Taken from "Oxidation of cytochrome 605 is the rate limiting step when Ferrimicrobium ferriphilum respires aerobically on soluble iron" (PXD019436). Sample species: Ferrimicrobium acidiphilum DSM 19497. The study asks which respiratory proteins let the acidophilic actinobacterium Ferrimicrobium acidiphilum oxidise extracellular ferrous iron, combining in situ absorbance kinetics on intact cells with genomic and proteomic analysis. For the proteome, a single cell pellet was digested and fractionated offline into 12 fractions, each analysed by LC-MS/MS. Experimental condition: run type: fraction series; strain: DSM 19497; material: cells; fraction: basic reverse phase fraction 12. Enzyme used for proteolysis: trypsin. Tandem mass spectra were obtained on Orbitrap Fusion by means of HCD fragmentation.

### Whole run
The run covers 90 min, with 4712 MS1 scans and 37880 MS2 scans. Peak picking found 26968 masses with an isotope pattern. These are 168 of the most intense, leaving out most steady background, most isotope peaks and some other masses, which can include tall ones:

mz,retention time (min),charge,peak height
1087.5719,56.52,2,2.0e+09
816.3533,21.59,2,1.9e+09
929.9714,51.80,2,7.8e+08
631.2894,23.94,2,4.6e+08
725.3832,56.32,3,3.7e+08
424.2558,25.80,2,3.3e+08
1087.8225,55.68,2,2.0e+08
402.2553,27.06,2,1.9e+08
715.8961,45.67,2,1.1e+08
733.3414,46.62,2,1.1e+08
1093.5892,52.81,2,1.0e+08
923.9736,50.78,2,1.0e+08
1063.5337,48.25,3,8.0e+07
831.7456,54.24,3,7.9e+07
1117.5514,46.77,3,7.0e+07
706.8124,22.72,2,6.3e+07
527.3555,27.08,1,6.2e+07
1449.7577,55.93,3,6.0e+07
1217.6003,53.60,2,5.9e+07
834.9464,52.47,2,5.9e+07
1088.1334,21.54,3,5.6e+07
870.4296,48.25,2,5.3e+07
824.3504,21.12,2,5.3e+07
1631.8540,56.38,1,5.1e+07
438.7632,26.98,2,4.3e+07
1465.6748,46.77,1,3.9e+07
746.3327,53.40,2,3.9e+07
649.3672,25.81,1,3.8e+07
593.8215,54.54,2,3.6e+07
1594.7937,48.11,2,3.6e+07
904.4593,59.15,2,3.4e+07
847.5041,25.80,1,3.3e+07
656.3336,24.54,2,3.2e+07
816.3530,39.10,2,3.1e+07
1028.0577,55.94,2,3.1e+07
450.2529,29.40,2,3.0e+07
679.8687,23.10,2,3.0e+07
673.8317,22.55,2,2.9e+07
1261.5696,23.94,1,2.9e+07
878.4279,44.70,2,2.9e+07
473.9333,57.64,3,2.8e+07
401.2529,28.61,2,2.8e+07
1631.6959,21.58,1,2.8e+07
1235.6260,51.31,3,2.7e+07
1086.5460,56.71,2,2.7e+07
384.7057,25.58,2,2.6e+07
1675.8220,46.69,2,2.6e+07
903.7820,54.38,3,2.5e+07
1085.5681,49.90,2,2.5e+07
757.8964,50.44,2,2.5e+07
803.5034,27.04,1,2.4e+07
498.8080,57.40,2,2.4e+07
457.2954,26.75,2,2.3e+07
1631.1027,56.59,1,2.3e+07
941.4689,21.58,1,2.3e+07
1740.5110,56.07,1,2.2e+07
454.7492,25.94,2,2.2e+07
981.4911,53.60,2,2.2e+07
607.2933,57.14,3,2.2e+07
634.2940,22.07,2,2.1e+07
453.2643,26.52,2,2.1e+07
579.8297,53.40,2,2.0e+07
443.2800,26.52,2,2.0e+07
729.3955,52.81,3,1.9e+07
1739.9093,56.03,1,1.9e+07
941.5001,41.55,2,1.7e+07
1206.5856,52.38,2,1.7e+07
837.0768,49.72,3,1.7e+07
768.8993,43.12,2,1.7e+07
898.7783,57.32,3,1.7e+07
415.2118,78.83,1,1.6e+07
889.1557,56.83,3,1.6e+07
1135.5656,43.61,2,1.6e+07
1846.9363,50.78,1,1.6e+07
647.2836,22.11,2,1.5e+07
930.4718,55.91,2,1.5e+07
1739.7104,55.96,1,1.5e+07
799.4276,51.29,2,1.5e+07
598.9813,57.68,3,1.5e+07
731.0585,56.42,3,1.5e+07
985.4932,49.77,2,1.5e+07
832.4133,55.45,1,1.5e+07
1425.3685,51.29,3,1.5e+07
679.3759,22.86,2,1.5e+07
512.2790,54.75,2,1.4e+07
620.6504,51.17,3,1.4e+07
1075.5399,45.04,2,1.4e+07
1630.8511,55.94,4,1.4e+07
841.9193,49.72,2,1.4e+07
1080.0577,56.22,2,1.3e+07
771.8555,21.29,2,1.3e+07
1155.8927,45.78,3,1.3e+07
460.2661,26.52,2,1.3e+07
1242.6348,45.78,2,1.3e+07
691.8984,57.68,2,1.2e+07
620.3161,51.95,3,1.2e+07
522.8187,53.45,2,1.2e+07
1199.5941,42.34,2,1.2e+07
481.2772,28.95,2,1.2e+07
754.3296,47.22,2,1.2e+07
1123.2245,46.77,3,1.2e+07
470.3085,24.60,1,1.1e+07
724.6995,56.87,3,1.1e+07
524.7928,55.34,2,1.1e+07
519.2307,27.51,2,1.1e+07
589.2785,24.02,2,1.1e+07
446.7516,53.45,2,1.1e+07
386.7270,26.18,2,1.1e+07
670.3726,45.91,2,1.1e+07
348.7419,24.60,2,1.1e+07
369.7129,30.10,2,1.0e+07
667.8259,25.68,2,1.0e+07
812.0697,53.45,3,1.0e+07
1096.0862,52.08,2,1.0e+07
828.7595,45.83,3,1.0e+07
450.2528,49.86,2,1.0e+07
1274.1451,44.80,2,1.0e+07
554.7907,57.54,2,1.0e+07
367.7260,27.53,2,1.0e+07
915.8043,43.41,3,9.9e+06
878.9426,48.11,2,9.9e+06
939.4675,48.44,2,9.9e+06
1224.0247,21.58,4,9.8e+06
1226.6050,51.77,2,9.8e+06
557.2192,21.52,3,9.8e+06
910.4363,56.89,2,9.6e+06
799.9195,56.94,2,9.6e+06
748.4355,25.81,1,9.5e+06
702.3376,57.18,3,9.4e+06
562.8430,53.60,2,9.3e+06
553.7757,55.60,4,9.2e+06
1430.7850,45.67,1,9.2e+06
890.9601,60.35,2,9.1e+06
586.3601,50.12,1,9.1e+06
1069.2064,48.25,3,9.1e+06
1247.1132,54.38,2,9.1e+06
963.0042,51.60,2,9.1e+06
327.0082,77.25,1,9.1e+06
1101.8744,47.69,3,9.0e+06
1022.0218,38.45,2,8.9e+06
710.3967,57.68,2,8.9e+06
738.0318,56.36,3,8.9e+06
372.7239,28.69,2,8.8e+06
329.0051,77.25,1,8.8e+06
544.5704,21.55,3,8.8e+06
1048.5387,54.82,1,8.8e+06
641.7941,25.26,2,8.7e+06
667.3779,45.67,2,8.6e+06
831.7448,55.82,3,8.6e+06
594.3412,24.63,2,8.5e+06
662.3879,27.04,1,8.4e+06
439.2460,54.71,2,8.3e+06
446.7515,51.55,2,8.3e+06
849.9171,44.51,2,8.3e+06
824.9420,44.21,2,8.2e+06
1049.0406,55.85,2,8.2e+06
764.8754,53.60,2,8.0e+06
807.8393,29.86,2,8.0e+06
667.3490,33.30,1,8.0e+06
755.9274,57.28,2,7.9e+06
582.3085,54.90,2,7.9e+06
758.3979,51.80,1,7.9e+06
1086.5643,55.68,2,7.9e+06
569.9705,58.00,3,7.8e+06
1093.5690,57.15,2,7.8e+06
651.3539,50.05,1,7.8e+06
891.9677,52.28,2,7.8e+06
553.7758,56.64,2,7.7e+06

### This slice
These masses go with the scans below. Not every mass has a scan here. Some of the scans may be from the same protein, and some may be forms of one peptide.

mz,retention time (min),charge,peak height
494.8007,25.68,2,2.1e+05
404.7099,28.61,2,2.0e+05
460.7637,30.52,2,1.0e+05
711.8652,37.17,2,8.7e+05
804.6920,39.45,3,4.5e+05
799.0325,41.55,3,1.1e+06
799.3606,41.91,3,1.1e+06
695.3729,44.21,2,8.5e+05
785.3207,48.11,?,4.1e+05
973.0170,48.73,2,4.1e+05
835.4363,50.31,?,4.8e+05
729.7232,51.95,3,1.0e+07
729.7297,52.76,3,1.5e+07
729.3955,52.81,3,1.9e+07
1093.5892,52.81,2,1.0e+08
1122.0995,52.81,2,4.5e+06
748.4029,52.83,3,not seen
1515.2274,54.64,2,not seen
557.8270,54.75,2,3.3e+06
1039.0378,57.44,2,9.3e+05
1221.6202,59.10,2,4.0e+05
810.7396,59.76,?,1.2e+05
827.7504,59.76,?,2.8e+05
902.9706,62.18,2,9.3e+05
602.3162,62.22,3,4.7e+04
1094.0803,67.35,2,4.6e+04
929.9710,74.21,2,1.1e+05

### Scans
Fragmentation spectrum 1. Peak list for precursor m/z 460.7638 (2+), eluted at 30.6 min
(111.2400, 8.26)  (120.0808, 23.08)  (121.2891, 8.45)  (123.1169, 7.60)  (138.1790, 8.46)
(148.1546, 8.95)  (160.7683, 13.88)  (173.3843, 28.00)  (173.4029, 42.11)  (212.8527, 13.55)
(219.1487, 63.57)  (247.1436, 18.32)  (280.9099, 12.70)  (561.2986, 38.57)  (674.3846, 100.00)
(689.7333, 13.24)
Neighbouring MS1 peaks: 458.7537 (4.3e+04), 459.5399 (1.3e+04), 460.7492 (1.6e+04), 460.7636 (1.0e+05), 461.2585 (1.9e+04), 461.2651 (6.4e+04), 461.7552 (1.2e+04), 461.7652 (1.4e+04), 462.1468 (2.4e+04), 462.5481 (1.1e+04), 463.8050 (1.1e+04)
Assignments: y5 561.2986, y6 +L 674.3846, b2 +FV 247.1436, a2 219.1487, immonium F 120.0808
ID: FVLGTLDR
Estimated probability: 90%
Source protein: Valine--tRNA ligase (valS, A0A0D8FVX9)

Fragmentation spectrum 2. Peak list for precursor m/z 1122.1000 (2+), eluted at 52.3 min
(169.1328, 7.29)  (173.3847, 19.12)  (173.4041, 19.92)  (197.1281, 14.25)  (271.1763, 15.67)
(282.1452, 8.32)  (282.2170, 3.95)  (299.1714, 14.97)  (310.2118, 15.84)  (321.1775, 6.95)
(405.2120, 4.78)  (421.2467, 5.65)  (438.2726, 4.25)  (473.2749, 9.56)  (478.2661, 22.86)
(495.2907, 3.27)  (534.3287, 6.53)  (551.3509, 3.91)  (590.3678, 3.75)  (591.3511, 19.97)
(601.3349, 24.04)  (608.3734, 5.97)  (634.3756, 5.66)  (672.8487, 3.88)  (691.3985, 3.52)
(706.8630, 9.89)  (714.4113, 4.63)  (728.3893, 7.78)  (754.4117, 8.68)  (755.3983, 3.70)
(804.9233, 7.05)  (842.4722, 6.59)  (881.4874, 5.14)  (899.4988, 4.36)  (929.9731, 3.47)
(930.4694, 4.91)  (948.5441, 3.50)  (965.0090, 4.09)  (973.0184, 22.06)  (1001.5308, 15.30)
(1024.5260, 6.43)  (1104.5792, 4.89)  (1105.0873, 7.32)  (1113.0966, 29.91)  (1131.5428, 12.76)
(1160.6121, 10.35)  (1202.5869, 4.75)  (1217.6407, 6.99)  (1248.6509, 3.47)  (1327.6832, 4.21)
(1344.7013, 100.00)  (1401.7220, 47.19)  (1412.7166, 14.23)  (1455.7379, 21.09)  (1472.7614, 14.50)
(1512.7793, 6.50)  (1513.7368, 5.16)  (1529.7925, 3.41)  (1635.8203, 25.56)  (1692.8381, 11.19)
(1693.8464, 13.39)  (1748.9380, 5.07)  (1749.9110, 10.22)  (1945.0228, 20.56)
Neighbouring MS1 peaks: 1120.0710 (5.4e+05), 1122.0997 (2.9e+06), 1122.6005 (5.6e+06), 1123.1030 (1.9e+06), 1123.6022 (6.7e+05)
Assignments: y3 +SSK 321.1775, y6 +SLI 634.3756, y9 +NSI 948.5441, y11 +PD 1160.6121, y13 +PS 1344.7013, y13^2 672.8487, y14 +Q 1472.7614, y15 +Y 1635.8203, y18 +PVI 1945.0228, y18^2 973.0184, b2 +(+57.02)-QL 299.1714, b4 +PV 495.2907, b5 +I 608.3734, b7 +YQ 899.4988, y13-NH3 1327.6832, y14-NH3 1455.7379, b2-NH3 282.1452, b4-NH3 478.2661, b5-H2O 590.3678, b5-NH3 591.3511, b6-NH3 754.4117, b7-H2O 881.4874, a2 271.1763, precursor-H2O^2 1113.0966, PV-CO internal 169.1328, PV internal 197.1281, LPV internal 310.2118, IYQ internal 405.2120, PVIY internal 473.2749, PVIYQ internal 601.3349
ID: (+57.02)-QLPVIYQPSPDNSISLISSK
Estimated probability: 25%
Source protein: Periplasmic oligopeptide-binding protein (oppA, A0A0D8FXN5), if the peptide is right

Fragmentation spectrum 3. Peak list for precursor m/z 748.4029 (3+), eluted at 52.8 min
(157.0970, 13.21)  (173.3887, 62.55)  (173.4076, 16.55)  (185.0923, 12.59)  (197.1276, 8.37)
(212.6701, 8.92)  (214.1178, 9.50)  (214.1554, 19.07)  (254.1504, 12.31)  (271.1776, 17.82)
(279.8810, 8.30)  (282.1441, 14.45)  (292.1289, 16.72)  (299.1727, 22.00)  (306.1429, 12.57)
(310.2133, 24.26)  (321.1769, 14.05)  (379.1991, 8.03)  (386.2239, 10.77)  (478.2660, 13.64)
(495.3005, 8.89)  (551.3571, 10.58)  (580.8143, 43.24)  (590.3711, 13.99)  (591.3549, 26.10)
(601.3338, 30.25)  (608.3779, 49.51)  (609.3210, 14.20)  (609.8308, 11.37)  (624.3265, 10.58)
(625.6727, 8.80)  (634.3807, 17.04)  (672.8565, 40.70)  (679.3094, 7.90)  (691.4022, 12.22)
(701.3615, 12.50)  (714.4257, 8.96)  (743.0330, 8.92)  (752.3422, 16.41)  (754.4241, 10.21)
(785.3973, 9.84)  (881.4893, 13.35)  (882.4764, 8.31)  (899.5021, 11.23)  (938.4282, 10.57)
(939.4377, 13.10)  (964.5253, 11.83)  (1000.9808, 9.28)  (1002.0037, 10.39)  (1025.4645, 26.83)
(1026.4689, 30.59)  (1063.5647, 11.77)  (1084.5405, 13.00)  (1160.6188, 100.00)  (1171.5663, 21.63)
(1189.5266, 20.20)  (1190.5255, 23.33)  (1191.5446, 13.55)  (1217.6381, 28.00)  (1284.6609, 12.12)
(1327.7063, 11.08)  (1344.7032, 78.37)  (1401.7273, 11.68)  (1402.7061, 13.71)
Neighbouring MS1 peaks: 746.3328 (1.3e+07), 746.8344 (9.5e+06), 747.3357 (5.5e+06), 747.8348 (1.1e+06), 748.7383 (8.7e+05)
Assignments: none made
ID: unidentified

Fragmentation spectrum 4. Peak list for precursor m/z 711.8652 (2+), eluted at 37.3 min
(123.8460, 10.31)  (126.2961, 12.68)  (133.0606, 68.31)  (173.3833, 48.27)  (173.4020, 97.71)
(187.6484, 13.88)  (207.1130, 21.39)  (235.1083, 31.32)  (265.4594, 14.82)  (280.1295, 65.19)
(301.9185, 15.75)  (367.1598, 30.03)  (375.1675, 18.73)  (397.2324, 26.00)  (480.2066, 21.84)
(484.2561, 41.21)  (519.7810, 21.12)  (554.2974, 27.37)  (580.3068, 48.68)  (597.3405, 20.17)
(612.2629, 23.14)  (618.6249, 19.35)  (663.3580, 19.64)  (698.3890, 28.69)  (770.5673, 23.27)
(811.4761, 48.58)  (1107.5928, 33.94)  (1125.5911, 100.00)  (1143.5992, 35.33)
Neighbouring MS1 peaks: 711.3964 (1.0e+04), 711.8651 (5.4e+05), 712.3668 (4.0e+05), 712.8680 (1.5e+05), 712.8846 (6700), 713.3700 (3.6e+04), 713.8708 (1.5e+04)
Assignments: y1 +N 133.0606, y2 +F 280.1295, y3 +S 367.1598, y6 +SSA 612.2629, b5 484.2561, b6 +I 597.3405, b7 +T 698.3890, b8 +L 811.4761, b12 1143.5992, b6-NH3 580.3068, b12-H2O 1125.5911, SF-CO internal 207.1130, SF internal 235.1083
ID: QAGINITLSSASFN
Estimated probability: 99%
Source protein: Periplasmic oligopeptide-binding protein (oppA, A0A0D8FXN5)

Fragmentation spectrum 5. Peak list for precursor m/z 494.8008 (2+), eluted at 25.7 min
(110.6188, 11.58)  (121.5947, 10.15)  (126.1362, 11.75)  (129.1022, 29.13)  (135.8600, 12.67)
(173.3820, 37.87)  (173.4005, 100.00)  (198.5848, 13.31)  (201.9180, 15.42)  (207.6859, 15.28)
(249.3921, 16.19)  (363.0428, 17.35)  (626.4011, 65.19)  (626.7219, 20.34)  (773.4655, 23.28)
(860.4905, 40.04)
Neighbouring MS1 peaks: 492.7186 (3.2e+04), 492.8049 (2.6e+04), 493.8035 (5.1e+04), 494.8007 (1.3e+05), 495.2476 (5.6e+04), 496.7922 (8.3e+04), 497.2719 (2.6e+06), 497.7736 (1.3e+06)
Assignments: y6 626.4011, y7 +F 773.4655, y8 +S 860.4905
ID: KSFPLGLAR
Estimated probability: 90%
Source protein: Short chain dehydrogenase (FEAC_14400, A0A0D8FU45)

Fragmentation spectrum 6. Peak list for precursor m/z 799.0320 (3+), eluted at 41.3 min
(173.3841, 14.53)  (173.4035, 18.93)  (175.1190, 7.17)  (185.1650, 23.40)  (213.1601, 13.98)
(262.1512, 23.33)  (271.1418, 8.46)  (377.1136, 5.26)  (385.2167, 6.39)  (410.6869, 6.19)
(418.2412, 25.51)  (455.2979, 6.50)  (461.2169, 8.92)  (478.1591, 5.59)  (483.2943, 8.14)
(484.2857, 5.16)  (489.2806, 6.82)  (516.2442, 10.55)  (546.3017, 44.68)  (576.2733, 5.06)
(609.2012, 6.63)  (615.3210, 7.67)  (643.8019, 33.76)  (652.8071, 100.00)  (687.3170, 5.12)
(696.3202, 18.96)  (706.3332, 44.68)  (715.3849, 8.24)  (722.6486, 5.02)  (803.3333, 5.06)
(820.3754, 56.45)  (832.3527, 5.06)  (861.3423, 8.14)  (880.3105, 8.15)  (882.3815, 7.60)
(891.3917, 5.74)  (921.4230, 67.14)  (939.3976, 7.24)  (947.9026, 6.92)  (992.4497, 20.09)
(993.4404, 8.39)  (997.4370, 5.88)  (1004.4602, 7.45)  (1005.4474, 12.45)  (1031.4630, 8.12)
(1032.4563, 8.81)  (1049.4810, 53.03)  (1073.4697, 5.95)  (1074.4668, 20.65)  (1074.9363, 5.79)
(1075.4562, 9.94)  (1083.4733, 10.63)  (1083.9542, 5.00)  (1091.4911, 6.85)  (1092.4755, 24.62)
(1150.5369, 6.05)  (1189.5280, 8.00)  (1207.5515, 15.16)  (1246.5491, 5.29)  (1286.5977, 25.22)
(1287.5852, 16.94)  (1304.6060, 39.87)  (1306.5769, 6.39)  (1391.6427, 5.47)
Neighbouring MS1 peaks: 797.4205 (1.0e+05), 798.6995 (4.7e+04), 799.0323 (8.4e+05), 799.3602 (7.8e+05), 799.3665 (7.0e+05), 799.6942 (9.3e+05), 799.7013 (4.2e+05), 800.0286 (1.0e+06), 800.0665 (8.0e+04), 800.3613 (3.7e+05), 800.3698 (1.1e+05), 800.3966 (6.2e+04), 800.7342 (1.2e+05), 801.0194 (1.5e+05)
Assignments: y1 +R 175.1190, y2 +S 262.1512, y4 +GV 418.2412, y5 +A 489.2806, y6 +G 546.3017, y7 +C(+57.02) 706.3332, y8 +N 820.3754, y8^2 410.6869, y9 +T 921.4230, y9^2 461.2169, y10 +A 992.4497, y11 +G 1049.4810, y12 +T 1150.5369, y13 +G 1207.5515, y14 +P 1304.6060, y14^2 652.8071, y15 +S 1391.6427, y15^2 696.3202, y18^2 +TC(+57.02)E 891.3917, b2 +LV 213.1601, b5 +NGV 483.2943, b7 +MT 715.3849, b9 +C(+57.02)E 1004.4602, b10 +S 1091.4911, y11-H2O 1031.4630, y11-NH3 1032.4563, y11-H2O^2 516.2442, y13-H2O 1189.5280, y14-H2O 1286.5977, y14-NH3 1287.5852, y14-H2O^2 643.8019, y15-H2O^2 687.3170, y17-NH3^2 832.3527, y18-H2O^2 882.3815, y19-H2O^2 947.9026, y20-H2O^2 997.4370, b10-H2O 1073.4697, b10-NH3 1074.4668, a2 185.1650, a5 455.2979, VNG internal 271.1418, C(+57.02)ES internal 377.1136, TC(+57.02)ES internal 478.1591
ID: LVNGVMTC(+57.02)ESPGTGATNC(+57.02)GAGVSR
Estimated probability: 99%
Source protein: Periplasmic oligopeptide-binding protein (oppA, A0A0D8FXN5)

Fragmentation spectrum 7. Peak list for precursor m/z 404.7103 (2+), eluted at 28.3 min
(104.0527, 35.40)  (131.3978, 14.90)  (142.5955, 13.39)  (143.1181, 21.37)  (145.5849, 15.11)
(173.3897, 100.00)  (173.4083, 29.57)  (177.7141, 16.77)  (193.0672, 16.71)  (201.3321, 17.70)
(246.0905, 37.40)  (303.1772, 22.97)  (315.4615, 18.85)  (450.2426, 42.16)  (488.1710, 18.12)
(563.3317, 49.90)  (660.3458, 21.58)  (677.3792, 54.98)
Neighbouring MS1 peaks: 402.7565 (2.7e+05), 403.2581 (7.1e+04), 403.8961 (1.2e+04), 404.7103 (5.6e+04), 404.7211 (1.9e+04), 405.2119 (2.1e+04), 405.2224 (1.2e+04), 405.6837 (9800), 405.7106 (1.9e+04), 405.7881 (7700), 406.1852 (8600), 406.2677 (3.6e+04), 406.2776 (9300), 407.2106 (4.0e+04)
Assignments: y3 +GAR 303.1772, y4 +F 450.2426, y5 +L 563.3317, y6 +N 677.3792, b2 +MN 246.0905, y6-NH3 660.3458, immonium M 104.0527
ID: MNLFGAR
Estimated probability: 99%
Source protein: UDP-N-acetylmuramoylalanine--D-glutamate ligase (murD, A0A0D8FU34)

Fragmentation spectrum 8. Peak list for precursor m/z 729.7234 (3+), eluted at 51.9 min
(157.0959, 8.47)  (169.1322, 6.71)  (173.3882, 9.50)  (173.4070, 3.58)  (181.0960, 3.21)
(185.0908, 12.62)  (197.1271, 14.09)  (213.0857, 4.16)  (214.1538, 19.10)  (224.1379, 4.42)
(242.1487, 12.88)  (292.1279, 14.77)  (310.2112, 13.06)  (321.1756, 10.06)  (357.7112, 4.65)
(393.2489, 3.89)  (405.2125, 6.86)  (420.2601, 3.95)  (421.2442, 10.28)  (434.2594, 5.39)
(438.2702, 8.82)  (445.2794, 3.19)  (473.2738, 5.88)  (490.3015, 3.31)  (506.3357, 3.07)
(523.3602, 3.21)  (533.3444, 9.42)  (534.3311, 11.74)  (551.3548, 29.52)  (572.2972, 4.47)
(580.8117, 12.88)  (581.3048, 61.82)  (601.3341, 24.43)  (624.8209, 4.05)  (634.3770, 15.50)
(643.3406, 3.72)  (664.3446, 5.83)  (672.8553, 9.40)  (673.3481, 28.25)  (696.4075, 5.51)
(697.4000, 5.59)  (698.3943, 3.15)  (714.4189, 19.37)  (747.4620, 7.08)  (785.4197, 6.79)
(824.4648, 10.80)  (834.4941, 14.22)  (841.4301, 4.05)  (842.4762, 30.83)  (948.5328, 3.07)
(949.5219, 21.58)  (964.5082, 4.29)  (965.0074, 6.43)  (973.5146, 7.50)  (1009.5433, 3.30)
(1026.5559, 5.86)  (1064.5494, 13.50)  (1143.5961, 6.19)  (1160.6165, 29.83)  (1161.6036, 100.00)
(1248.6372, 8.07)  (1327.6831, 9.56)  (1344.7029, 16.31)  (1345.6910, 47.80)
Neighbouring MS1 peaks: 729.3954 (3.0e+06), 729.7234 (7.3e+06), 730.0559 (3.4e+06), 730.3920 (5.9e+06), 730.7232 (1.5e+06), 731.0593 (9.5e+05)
Assignments: y3 +SSK 321.1756, y4 +I 434.2594, y6 +SL 634.3770, y7 +I 747.4620, y8 +S 834.4941, y9 +N(+0.98) 949.5219, y10 +D 1064.5494, y11 +P 1161.6036, y11^2 581.3048, y12 +S 1248.6372, y12^2 624.8209, y13 +P 1345.6910, y13^2 673.3481, y18^2 973.5146, b2 +QL 242.1487, b4 +PV 438.2702, b5 +I 551.3548, b6 +Y 714.4189, b7 +Q 842.4762, b9 +PS 1026.5559, y11-H2O 1143.5961, y11-H2O^2 572.2972, y13-H2O 1327.6831, y13-H2O^2 664.3446, y18-H2O^2 964.5082, y18-NH3^2 965.0074, b2-H2O 224.1379, b4-H2O 420.2601, b4-NH3 421.2442, b5-H2O 533.3444, b5-NH3 534.3311, b6-H2O 696.4075, b6-NH3 697.4000, b7-H2O 824.4648, b9-NH3 1009.5433, a2 214.1538, a5 523.3602, PS-CO internal 157.0959, PV-CO internal 169.1322, PS internal 185.0908, PV internal 197.1271, PD internal 213.0857, YQ internal 292.1279, LPV internal 310.2112, IYQ internal 405.2125, PVIY internal 473.2738, PVIYQ internal 601.3341
ID: QLPVIYQPSPDN(+0.98)SISLISSK
Estimated probability: 99%
Source protein: Periplasmic oligopeptide-binding protein (oppA, A0A0D8FXN5)

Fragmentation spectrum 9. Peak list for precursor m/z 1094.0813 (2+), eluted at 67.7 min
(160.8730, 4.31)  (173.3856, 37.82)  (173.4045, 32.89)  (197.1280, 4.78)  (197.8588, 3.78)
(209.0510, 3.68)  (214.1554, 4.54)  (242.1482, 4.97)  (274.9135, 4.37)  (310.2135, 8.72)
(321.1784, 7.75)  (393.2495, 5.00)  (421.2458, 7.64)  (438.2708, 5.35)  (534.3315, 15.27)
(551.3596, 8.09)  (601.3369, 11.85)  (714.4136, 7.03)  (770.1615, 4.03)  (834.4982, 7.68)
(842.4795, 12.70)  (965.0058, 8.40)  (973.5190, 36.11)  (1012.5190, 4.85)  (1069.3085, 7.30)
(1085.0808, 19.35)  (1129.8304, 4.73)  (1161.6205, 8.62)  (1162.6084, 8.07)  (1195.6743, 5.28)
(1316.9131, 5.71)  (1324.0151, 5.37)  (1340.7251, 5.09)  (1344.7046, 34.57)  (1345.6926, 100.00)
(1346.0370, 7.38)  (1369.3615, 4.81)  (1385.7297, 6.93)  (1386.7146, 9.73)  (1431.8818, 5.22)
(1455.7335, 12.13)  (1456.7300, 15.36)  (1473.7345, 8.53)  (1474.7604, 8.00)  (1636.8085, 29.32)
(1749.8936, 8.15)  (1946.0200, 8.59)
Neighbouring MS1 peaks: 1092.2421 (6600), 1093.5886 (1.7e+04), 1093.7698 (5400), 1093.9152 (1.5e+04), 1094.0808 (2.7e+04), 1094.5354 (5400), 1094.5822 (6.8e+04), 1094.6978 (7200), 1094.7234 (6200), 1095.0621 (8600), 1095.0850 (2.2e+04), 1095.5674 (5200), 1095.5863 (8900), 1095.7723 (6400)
Same neutral mass as scan 8, in a different charge state, but 16 min later. Recurring here: that scan's b5, b6, b7, y3, y8, y11, y13 and y18^2.
Assignments: y3 +SSK 321.1784, y8 834.4982, y11 +PDN(+0.98) 1161.6205, y13 +PS 1345.6926, y14 +Q 1473.7345, y15 +Y 1636.8085, y16 +I 1749.8936, y18 +PV 1946.0200, y18^2 973.5190, b2 +QL 242.1482, b4 +PV 438.2708, b5 +I 551.3596, b6 +Y 714.4136, b7 +Q 842.4795, y14-H2O 1455.7335, y14-NH3 1456.7300, y18-NH3^2 965.0058, b4-NH3 421.2458, b5-NH3 534.3315, a2 214.1554, precursor-H2O^2 1085.0808, PV internal 197.1280, LPV internal 310.2135, PVIYQ internal 601.3369
ID: QLPVIYQPSPDN(+0.98)SISLISSK
Estimated probability: 85%
Source protein: Periplasmic oligopeptide-binding protein (oppA, A0A0D8FXN5)

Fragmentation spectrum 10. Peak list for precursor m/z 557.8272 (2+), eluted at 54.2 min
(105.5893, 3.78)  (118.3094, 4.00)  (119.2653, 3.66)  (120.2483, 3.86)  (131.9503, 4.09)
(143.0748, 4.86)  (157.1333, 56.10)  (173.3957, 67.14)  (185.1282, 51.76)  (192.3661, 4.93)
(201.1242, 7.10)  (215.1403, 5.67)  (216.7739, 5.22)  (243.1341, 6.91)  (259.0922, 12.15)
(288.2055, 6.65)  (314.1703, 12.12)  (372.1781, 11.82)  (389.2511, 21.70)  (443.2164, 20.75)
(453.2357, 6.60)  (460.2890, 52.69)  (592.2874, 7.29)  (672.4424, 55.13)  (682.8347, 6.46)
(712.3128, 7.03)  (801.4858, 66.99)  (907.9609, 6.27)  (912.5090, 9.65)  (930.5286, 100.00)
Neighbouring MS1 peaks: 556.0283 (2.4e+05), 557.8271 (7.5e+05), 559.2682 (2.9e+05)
Assignments: y2 +LR 288.2055, y3 +T 389.2511, y4 +A 460.2890, y6 +IV 672.4424, y7 +E 801.4858, y8 +E 930.5286, b2 +AL 185.1282, b3 +E 314.1703, b4 +E 443.2164, y8-H2O 912.5090, a2 157.1333, TL internal 215.1403, LE internal 243.1341, EE internal 259.0922, LEE internal 372.1781
ID: ALEEIVATLR
Estimated probability: 99%
Source protein: Peptide chain release factor 1 (prfA, A0A0D8FWB2)

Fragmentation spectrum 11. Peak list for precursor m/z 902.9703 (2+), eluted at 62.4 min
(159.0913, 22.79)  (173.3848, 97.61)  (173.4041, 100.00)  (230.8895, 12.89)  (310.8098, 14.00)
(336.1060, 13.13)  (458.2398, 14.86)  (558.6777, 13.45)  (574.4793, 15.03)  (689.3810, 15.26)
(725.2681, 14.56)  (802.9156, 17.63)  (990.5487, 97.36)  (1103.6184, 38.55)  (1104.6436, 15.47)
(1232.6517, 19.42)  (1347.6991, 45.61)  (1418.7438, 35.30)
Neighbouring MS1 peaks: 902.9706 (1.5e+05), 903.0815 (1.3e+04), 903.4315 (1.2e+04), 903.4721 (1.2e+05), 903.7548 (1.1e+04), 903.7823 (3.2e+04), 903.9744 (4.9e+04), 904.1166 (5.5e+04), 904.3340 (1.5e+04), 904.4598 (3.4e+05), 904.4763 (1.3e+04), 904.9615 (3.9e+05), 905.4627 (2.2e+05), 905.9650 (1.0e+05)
Assignments: y7 689.3810, y10 +STL 990.5487, y11 +I 1103.6184, y12 +E 1232.6517, y13 +D 1347.6991, y14 +A 1418.7438, y15^2 +W 802.9156, b4 458.2398, immonium W 159.0913
ID: SLWADEISTLESALAAK
Estimated probability: 90%
Source protein: Peptide chain release factor 1 (prfA, A0A0D8FWB2)

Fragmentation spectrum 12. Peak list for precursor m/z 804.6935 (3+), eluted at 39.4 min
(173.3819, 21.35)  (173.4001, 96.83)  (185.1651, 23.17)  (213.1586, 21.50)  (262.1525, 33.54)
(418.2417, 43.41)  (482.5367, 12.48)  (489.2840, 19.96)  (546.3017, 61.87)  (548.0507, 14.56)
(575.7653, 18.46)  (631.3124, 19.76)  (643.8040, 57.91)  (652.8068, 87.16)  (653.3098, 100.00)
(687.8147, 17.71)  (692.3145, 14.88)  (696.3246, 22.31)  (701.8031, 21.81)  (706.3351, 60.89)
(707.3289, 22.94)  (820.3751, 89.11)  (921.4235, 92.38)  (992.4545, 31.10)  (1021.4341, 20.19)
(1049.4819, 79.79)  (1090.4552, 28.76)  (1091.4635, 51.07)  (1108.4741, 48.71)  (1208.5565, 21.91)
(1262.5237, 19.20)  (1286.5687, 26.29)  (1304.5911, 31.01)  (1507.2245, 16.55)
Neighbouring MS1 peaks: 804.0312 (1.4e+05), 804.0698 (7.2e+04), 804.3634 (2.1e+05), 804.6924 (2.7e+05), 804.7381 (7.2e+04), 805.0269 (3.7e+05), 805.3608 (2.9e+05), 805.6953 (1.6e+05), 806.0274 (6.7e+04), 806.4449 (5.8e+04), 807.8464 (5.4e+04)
Relative to scan 6, this peptide measures about 16.98 Da heavier. Shared peaks include that scan's y7, y8, y9, y10, y11, y14, y14^2 and y15^2. Moved by the same mass: that scan's b9 to 1021.4341, b10 to 1108.4741.
Assignments: y2 +SR 262.1525, y4 +GV 418.2417, y5 +A 489.2840, y6 +G 546.3017, y7 +C(+57.02) 706.3351, y8 +N 820.3751, y9 +T 921.4235, y10 +A 992.4545, y11 +G 1049.4819, y12^2 +T 575.7653, y14 +PG 1304.5911, y14^2 652.8068, y15^2 +S 696.3246, b2 +LV 213.1586, b6 631.3124, b9 +TC(+57.02)E 1021.4341, b10 +S 1108.4741, b12 +PG 1262.5237, y14-H2O 1286.5687, y14-H2O^2 643.8040, y15-NH3^2 687.8147, y22-H2O^2 1091.4635, b10-H2O 1090.4552, a2 185.1651, y14^2 iso1 653.3098
ID: LVN(+0.98)GVM(+15.99)TC(+57.02)ESPGTGATNC(+57.02)GAGVSR
Estimated probability: 95%
Source protein: Periplasmic oligopeptide-binding protein (oppA, A0A0D8FXN5)

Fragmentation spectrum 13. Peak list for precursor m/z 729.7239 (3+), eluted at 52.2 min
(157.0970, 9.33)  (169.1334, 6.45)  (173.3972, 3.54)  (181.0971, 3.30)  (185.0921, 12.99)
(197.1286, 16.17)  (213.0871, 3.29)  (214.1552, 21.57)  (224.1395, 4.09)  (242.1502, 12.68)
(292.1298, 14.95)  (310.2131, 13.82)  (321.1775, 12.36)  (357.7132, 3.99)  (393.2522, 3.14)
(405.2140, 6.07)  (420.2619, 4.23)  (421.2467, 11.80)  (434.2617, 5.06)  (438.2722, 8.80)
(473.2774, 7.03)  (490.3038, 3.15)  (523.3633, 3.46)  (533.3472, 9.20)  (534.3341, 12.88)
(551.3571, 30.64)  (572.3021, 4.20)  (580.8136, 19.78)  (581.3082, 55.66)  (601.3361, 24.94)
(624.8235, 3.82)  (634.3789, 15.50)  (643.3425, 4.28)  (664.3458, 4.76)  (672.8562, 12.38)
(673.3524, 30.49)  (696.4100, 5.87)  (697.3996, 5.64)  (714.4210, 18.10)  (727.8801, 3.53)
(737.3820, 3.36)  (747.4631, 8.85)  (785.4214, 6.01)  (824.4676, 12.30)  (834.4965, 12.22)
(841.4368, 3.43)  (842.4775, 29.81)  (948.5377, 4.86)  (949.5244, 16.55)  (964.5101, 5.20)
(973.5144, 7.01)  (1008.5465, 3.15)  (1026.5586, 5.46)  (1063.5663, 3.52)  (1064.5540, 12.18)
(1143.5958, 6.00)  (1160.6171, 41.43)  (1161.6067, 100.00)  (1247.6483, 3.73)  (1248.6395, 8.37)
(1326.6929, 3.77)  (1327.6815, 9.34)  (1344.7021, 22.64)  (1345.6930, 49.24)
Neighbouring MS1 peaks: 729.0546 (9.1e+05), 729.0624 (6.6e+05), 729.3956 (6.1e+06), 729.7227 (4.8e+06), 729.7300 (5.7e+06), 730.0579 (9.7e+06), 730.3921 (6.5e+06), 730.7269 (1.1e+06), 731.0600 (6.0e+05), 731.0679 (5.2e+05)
The same precursor as scan 8 and at about the same time. The peaks in common include that scan's y10, y11, y11^2, y12, y12^2, y13, y13^2 and y18^2.
Assignments: y3 +SSK 321.1775, y4 +I 434.2617, y6 +SL 634.3789, y7 +I 747.4631, y8 +S 834.4965, y9 +N(+0.98) 949.5244, y10 +D 1064.5540, y11 +P 1161.6067, y11^2 581.3082, y12 +S 1248.6395, y12^2 624.8235, y13 +P 1345.6930, y13^2 673.3524, y14^2 +Q 737.3820, y18^2 973.5144, b2 +QL 242.1502, b4 +PV 438.2722, b5 +I 551.3571, b6 +Y 714.4210, b7 +Q 842.4775, b9 +PS 1026.5586, y11-H2O 1143.5958, y11-H2O^2 572.3021, y13-H2O 1327.6815, y13-H2O^2 664.3458, y18-H2O^2 964.5101, b2-H2O 224.1395, b4-H2O 420.2619, b4-NH3 421.2467, b5-H2O 533.3472, b5-NH3 534.3341, b6-H2O 696.4100, b6-NH3 697.3996, b7-H2O 824.4676, b9-H2O 1008.5465, a2 214.1552, a5 523.3633, PS-CO internal 157.0970, PV-CO internal 169.1334, PS internal 185.0921, PV internal 197.1286, PD internal 213.0871, YQ internal 292.1298, LPV internal 310.2131, IYQ internal 405.2140, PVIY internal 473.2774, PVIYQ internal 601.3361
ID: QLPVIYQPSPDN(+0.98)SISLISSK
Estimated probability: 95%
Source protein: Periplasmic oligopeptide-binding protein (oppA, A0A0D8FXN5)

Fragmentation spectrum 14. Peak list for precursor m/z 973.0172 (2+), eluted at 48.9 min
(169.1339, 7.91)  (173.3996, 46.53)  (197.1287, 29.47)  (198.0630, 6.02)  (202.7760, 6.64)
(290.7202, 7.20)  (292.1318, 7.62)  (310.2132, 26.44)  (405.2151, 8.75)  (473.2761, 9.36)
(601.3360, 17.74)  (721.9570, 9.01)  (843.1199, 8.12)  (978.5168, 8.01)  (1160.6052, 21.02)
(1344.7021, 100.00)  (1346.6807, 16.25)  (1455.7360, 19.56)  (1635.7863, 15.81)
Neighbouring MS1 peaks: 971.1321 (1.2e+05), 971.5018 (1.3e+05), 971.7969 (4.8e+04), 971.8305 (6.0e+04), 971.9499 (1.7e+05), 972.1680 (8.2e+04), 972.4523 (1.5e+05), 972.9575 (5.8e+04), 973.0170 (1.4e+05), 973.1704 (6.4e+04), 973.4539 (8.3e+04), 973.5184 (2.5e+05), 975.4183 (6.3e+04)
Assignments: y13 1344.7021, b2 +PV 197.1287, b3 +I 310.2132, b4 +Y 473.2761, b5 +Q 601.3360, y14-NH3 1455.7360, a2 169.1339, YQ internal 292.1318, IYQ internal 405.2151
ID: PVIYQPSPDNSISLISSK
Estimated probability: 90%
Source protein: Periplasmic oligopeptide-binding protein (oppA, A0A0D8FXN5)

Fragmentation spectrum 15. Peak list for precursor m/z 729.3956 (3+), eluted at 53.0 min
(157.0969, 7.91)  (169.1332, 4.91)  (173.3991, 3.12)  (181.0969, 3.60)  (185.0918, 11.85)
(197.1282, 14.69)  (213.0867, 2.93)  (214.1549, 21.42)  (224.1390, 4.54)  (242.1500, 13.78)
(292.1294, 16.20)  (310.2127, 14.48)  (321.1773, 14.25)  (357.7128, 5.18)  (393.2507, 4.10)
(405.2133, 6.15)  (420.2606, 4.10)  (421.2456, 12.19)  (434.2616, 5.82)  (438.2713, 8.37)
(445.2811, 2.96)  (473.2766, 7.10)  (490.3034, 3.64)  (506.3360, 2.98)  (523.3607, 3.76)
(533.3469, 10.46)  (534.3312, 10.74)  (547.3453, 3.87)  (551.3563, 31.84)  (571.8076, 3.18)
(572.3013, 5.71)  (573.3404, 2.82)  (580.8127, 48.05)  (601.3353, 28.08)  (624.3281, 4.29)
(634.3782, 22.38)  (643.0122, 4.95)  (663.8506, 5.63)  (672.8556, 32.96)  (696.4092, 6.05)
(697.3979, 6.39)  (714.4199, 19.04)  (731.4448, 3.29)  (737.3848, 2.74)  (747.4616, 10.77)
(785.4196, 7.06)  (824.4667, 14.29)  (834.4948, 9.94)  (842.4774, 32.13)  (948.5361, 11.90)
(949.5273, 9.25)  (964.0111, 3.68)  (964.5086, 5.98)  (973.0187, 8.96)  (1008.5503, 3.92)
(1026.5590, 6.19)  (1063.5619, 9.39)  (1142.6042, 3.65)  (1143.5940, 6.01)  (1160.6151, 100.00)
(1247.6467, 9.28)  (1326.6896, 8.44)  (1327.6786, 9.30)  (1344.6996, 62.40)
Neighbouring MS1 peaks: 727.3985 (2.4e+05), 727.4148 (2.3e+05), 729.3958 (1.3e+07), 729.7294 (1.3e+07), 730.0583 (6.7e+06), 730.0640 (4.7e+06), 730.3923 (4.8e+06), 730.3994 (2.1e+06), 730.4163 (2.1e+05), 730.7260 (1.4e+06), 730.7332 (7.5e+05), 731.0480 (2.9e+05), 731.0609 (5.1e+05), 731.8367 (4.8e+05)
Compared with scan 9, the neutral mass is about 0.98 Da lighter. Recurring here: that scan's b2, b4, b5, b6, b7, y3 and y8. Shifted by that mass, divided by the ion's charge: that scan's y11 to 1160.6151, y13 to 1344.6996, y18^2 to 973.0187.
Assignments: y3 +SSK 321.1773, y4 +I 434.2616, y5 +L 547.3453, y6 +S 634.3782, y7 +I 747.4616, y8 +S 834.4948, y9 +N 948.5361, y10 +D 1063.5619, y11 +P 1160.6151, y11^2 580.8127, y12 +S 1247.6467, y12^2 624.3281, y13 +P 1344.6996, y13^2 672.8556, y18^2 973.0187, b2 +QL 242.1500, b4 +PV 438.2713, b5 +I 551.3563, b6 +Y 714.4199, b7 +Q 842.4774, b9 +PS 1026.5590, y11-H2O 1142.6042, y11-NH3 1143.5940, y11-H2O^2 571.8076, y11-NH3^2 572.3013, y13-H2O 1326.6896, y13-NH3 1327.6786, y13-H2O^2 663.8506, y18-H2O^2 964.0111, y18-NH3^2 964.5086, b2-H2O 224.1390, b4-H2O 420.2606, b4-NH3 421.2456, b5-H2O 533.3469, b5-NH3 534.3312, b6-H2O 696.4092, b6-NH3 697.3979, b7-H2O 824.4667, b9-H2O 1008.5503, a2 214.1549, a5 523.3607, PS-CO internal 157.0969, PV-CO internal 169.1332, PS internal 185.0918, PV internal 197.1282, PD internal 213.0867, YQ internal 292.1294, LPV internal 310.2127, IYQ internal 405.2133, PVIY internal 473.2766, PVIYQ internal 601.3353
ID: QLPVIYQPSPDNSISLISSK
Estimated probability: 99%
Source protein: Periplasmic oligopeptide-binding protein (oppA, A0A0D8FXN5)

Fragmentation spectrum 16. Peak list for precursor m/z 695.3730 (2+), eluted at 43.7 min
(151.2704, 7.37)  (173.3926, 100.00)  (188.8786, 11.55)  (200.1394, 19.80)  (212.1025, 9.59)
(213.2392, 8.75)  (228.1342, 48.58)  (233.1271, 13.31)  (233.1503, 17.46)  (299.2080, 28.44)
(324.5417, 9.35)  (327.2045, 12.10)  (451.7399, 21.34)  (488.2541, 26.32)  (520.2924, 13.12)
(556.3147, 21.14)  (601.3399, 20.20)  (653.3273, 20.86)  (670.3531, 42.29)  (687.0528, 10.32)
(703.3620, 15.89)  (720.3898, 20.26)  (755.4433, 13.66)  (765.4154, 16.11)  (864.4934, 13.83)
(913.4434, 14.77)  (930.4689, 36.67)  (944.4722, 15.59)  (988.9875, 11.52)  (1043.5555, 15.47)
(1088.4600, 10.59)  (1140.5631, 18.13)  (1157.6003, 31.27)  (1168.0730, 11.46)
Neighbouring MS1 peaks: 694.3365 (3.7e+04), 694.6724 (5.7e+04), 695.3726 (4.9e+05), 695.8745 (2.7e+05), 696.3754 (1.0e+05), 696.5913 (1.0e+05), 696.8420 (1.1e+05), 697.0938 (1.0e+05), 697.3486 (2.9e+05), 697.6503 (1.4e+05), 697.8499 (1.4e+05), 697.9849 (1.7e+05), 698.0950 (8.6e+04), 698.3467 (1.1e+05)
Assignments: y2 +LT 233.1503, y6 720.3898, b3 +LGG 228.1342, b4 +V 327.2045, b6 +TQ 556.3147, b7 +N 670.3531, b9 +PY 930.4689, b10 +L 1043.5555, b11 +N 1157.6003, y6-NH3 703.3620, b7-NH3 653.3273, b9-NH3 913.4434, b11-NH3 1140.5631, a3 200.1394, a4 299.2080, NP internal 212.1025, NPYL internal 488.2541, PYLNL internal 601.3399
ID: LGGVTQNPYLNLT
Estimated probability: 99%
Source protein: Periplasmic oligopeptide-binding protein (oppA, A0A0D8FXN5)

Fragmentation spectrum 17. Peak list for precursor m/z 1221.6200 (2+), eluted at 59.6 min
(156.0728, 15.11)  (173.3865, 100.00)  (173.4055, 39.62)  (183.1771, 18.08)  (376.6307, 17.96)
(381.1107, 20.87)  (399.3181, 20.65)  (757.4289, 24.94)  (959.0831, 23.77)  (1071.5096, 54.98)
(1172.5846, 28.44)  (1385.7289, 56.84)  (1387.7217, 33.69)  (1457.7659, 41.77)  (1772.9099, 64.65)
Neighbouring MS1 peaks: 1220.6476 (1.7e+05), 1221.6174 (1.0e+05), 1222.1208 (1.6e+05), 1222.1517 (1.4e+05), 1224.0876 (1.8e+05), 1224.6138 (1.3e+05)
Assignments: y8 1071.5096, y9 +T 1172.5846, y14 1772.9099
ID: LGGVTQNPYLNLTPETWYFTK
Estimated probability: 60%
Source protein: Periplasmic oligopeptide-binding protein (oppA, A0A0D8FXN5), if the peptide is right

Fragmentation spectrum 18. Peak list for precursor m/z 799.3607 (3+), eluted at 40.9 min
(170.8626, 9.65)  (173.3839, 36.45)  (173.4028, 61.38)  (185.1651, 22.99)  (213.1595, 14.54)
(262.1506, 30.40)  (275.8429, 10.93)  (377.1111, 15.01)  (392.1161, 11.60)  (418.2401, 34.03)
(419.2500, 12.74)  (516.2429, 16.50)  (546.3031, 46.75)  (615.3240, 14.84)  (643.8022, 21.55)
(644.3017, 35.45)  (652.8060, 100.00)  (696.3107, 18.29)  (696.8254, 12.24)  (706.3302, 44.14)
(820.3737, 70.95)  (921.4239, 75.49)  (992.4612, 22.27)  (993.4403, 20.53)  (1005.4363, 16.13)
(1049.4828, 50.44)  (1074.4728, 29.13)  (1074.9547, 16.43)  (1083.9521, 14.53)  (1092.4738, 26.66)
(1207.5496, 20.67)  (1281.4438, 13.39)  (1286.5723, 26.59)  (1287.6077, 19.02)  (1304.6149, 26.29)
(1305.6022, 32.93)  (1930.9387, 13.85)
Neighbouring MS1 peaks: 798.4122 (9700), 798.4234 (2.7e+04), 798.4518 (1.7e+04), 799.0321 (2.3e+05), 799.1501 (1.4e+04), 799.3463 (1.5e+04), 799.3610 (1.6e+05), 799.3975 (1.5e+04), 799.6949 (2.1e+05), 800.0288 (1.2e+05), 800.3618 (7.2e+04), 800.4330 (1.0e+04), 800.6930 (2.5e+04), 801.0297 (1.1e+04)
Relative to scan 6, this peptide measures about 0.99 Da heavier. Recurring here: that scan's y8, y9, y10, y11, y13, y14, y14^2 and y15^2. Shifted by that mass: scan 6's b9 to 1005.4363, b10 to 1092.4738.
Assignments: y2 +SR 262.1506, y4 +GV 418.2401, y6 +GA 546.3031, y7 +C(+57.02) 706.3302, y8 +N 820.3737, y9 +T 921.4239, y10 +A 992.4612, y11 +G 1049.4828, y13 +GT 1207.5496, y14 +P 1304.6149, y14^2 652.8060, y15^2 +S 696.3107, b2 +LV 213.1595, b6 615.3240, b9 +TC(+57.02)E 1005.4363, b10 +S 1092.4738, y11-H2O^2 516.2429, y14-H2O^2 643.8022, y14-NH3^2 644.3017, y22-NH3^2 1083.9521, b10-H2O 1074.4728, a2 185.1651, C(+57.02)ES internal 377.1111
ID: LVN(+0.98)GVMTC(+57.02)ESPGTGATNC(+57.02)GAGVSR
Estimated probability: 90%
Source protein: Periplasmic oligopeptide-binding protein (oppA, A0A0D8FXN5)

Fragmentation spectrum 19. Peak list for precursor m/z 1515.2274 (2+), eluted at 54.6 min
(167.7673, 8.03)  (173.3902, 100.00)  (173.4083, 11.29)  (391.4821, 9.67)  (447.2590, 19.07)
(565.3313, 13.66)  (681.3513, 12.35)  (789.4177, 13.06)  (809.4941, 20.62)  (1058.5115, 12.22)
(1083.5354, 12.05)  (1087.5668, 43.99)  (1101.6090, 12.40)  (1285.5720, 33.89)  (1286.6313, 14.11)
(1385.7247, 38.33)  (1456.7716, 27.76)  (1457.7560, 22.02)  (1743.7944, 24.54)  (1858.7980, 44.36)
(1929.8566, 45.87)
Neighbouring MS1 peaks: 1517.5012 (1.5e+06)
Assignments: y5 447.2590, y7 +AY 681.3513, y12 1285.5720, y17 1743.7944, y18 +N(+0.98) 1858.7980, y19 +A 1929.8566, b8 809.4941, b14 1457.7560, b6-NH3 565.3313
ID: GLALNLNLQYAN(+0.98)GNTSVTQEMDAYASAAK
Estimated probability: 85%
Source protein: Periplasmic oligopeptide-binding protein (oppA, A0A0D8FXN5)

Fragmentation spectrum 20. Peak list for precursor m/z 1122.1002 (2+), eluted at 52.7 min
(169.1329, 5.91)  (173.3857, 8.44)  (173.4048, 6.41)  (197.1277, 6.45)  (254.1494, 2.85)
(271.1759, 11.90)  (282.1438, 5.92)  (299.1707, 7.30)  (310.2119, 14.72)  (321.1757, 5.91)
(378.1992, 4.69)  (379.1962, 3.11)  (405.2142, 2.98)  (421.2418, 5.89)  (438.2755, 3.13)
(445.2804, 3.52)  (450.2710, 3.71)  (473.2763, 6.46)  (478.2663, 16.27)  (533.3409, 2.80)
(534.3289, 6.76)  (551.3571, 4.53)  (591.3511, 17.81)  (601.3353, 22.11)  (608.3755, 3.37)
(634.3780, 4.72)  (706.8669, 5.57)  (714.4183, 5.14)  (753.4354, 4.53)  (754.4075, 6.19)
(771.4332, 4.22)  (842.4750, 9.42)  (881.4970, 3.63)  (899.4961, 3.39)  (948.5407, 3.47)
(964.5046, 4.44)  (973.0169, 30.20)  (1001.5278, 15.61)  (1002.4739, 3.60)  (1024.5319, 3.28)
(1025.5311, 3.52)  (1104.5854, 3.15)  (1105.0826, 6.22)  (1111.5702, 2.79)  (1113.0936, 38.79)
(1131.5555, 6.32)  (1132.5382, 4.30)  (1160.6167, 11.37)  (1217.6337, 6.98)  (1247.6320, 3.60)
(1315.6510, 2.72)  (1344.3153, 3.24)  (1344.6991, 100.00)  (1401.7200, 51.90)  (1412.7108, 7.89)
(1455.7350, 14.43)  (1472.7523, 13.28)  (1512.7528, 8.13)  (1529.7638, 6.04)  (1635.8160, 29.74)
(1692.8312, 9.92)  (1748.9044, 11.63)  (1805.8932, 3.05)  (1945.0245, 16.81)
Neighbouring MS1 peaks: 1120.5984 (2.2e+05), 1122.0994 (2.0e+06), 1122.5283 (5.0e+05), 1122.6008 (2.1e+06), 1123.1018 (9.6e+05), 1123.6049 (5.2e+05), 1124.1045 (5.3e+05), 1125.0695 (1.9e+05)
Assignments: none made
ID: unknown

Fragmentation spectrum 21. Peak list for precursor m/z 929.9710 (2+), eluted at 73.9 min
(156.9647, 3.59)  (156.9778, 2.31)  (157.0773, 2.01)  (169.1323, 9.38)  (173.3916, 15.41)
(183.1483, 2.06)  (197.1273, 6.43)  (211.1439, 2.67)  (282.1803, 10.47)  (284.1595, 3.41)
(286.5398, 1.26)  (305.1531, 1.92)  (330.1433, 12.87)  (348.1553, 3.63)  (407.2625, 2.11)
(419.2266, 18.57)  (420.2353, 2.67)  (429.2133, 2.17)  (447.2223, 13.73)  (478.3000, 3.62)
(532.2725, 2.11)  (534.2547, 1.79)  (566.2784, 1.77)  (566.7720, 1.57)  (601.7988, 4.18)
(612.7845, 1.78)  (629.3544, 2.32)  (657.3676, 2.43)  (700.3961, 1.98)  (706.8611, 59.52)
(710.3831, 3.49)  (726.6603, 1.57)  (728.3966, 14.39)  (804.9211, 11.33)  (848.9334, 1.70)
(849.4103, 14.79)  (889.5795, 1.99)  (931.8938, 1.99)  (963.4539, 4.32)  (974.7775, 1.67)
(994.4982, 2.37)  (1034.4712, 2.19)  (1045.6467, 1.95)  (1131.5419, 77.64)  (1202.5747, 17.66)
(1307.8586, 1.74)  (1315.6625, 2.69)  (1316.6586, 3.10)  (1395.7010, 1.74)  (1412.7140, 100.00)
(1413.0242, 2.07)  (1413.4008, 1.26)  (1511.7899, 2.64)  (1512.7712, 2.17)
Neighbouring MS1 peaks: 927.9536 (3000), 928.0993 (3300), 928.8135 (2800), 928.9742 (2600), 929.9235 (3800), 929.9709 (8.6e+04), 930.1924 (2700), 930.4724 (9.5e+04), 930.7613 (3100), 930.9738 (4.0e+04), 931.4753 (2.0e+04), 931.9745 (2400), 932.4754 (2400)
Assignments: y4 419.2266, y5 +D 534.2547, y8 +PFA 849.4103, y9 +N 963.4539, y11 +PA 1131.5419, y11^2 566.2784, y12 +A 1202.5747, y12^2 601.7988, y13 +L 1315.6625, y14 +P 1412.7140, y14^2 706.8611, y15 +V 1511.7899, y16^2 +P 804.9211, b3 +YSP 348.1553, b4 +V 447.2223, b6 +PL 657.3676, b7 +A 728.3966, y14-NH3 1395.7010, b3-H2O 330.1433, b4-H2O 429.2133, b7-H2O 710.3831, PV-CO internal 169.1323, PL-CO internal 183.1483, PV internal 197.1273, PL internal 211.1439, PLA internal 282.1803, SPV internal 284.1595, PVPL internal 407.2625, PVPLA internal 478.3000, y13 iso1 1316.6586
ID: YSPVPLAPANPFADANSK
Estimated probability: 99%
Source protein: Periplasmic oligopeptide-binding protein (oppA, A0A0D8FXN5)

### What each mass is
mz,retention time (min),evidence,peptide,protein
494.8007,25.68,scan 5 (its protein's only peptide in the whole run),KSFPLGLAR,Short chain dehydrogenase (A0A0D8FU45) (rests on one peptide)
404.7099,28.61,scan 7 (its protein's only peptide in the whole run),MNLFGAR,murD (rests on one peptide)
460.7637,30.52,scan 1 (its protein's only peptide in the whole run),FVLGTLDR,valS (rests on one peptide)
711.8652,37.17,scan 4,QAGINITLSSASFN,oppA
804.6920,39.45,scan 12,LVN(+0.98)GVM(+15.99)TC(+57.02)ESPGTGATNC(+57.02)GAGVSR,oppA
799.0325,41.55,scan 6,LVNGVMTC(+57.02)ESPGTGATNC(+57.02)GAGVSR,oppA
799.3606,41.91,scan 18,LVN(+0.98)GVMTC(+57.02)ESPGTGATNC(+57.02)GAGVSR,oppA
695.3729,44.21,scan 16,LGGVTQNPYLNLT,oppA
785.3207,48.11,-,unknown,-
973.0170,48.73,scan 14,PVIYQPSPDNSISLISSK,oppA
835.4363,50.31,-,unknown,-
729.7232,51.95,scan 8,QLPVIYQPSPDN(+0.98)SISLISSK,oppA
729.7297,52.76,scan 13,QLPVIYQPSPDN(+0.98)SISLISSK,oppA
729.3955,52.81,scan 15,QLPVIYQPSPDNSISLISSK,oppA
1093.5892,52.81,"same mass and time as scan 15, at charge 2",QLPVIYQPSPDNSISLISSK,oppA
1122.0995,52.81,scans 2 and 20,(+57.02)-QLPVIYQPSPDNSISLISSK (only a guess),"oppA, if the peptide is right"
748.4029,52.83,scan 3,unknown,-
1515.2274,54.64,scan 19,GLALNLNLQYAN(+0.98)GNTSVTQEMDAYASAAK,oppA
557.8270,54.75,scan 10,ALEEIVATLR,prfA
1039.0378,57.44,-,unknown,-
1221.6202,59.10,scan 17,LGGVTQNPYLNLTPETWYFTK (uncertain),"oppA, if the peptide is right"
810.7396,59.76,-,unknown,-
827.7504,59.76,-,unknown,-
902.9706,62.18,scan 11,SLWADEISTLESALAAK,prfA
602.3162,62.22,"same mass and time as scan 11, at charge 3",SLWADEISTLESALAAK,prfA
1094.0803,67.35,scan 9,QLPVIYQPSPDN(+0.98)SISLISSK,oppA
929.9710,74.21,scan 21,YSPVPLAPANPFADANSK,oppA

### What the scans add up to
- Scans 4, 6, 8, 9, 12, 13, 14, 15, 16, 18, 19 and 21: 7 peptides of Periplasmic oligopeptide-binding protein (oppA, A0A0D8FXN5). These scans cover residues 397-414, 436-502 and 586-618 of its 626 residues. Scans 2 and 17 may belong here too.
- Scans 10 and 11: 2 peptides of Peptide chain release factor 1 (prfA, A0A0D8FWB2). These scans cover residues 41-50 and 75-91 of its 358 residues.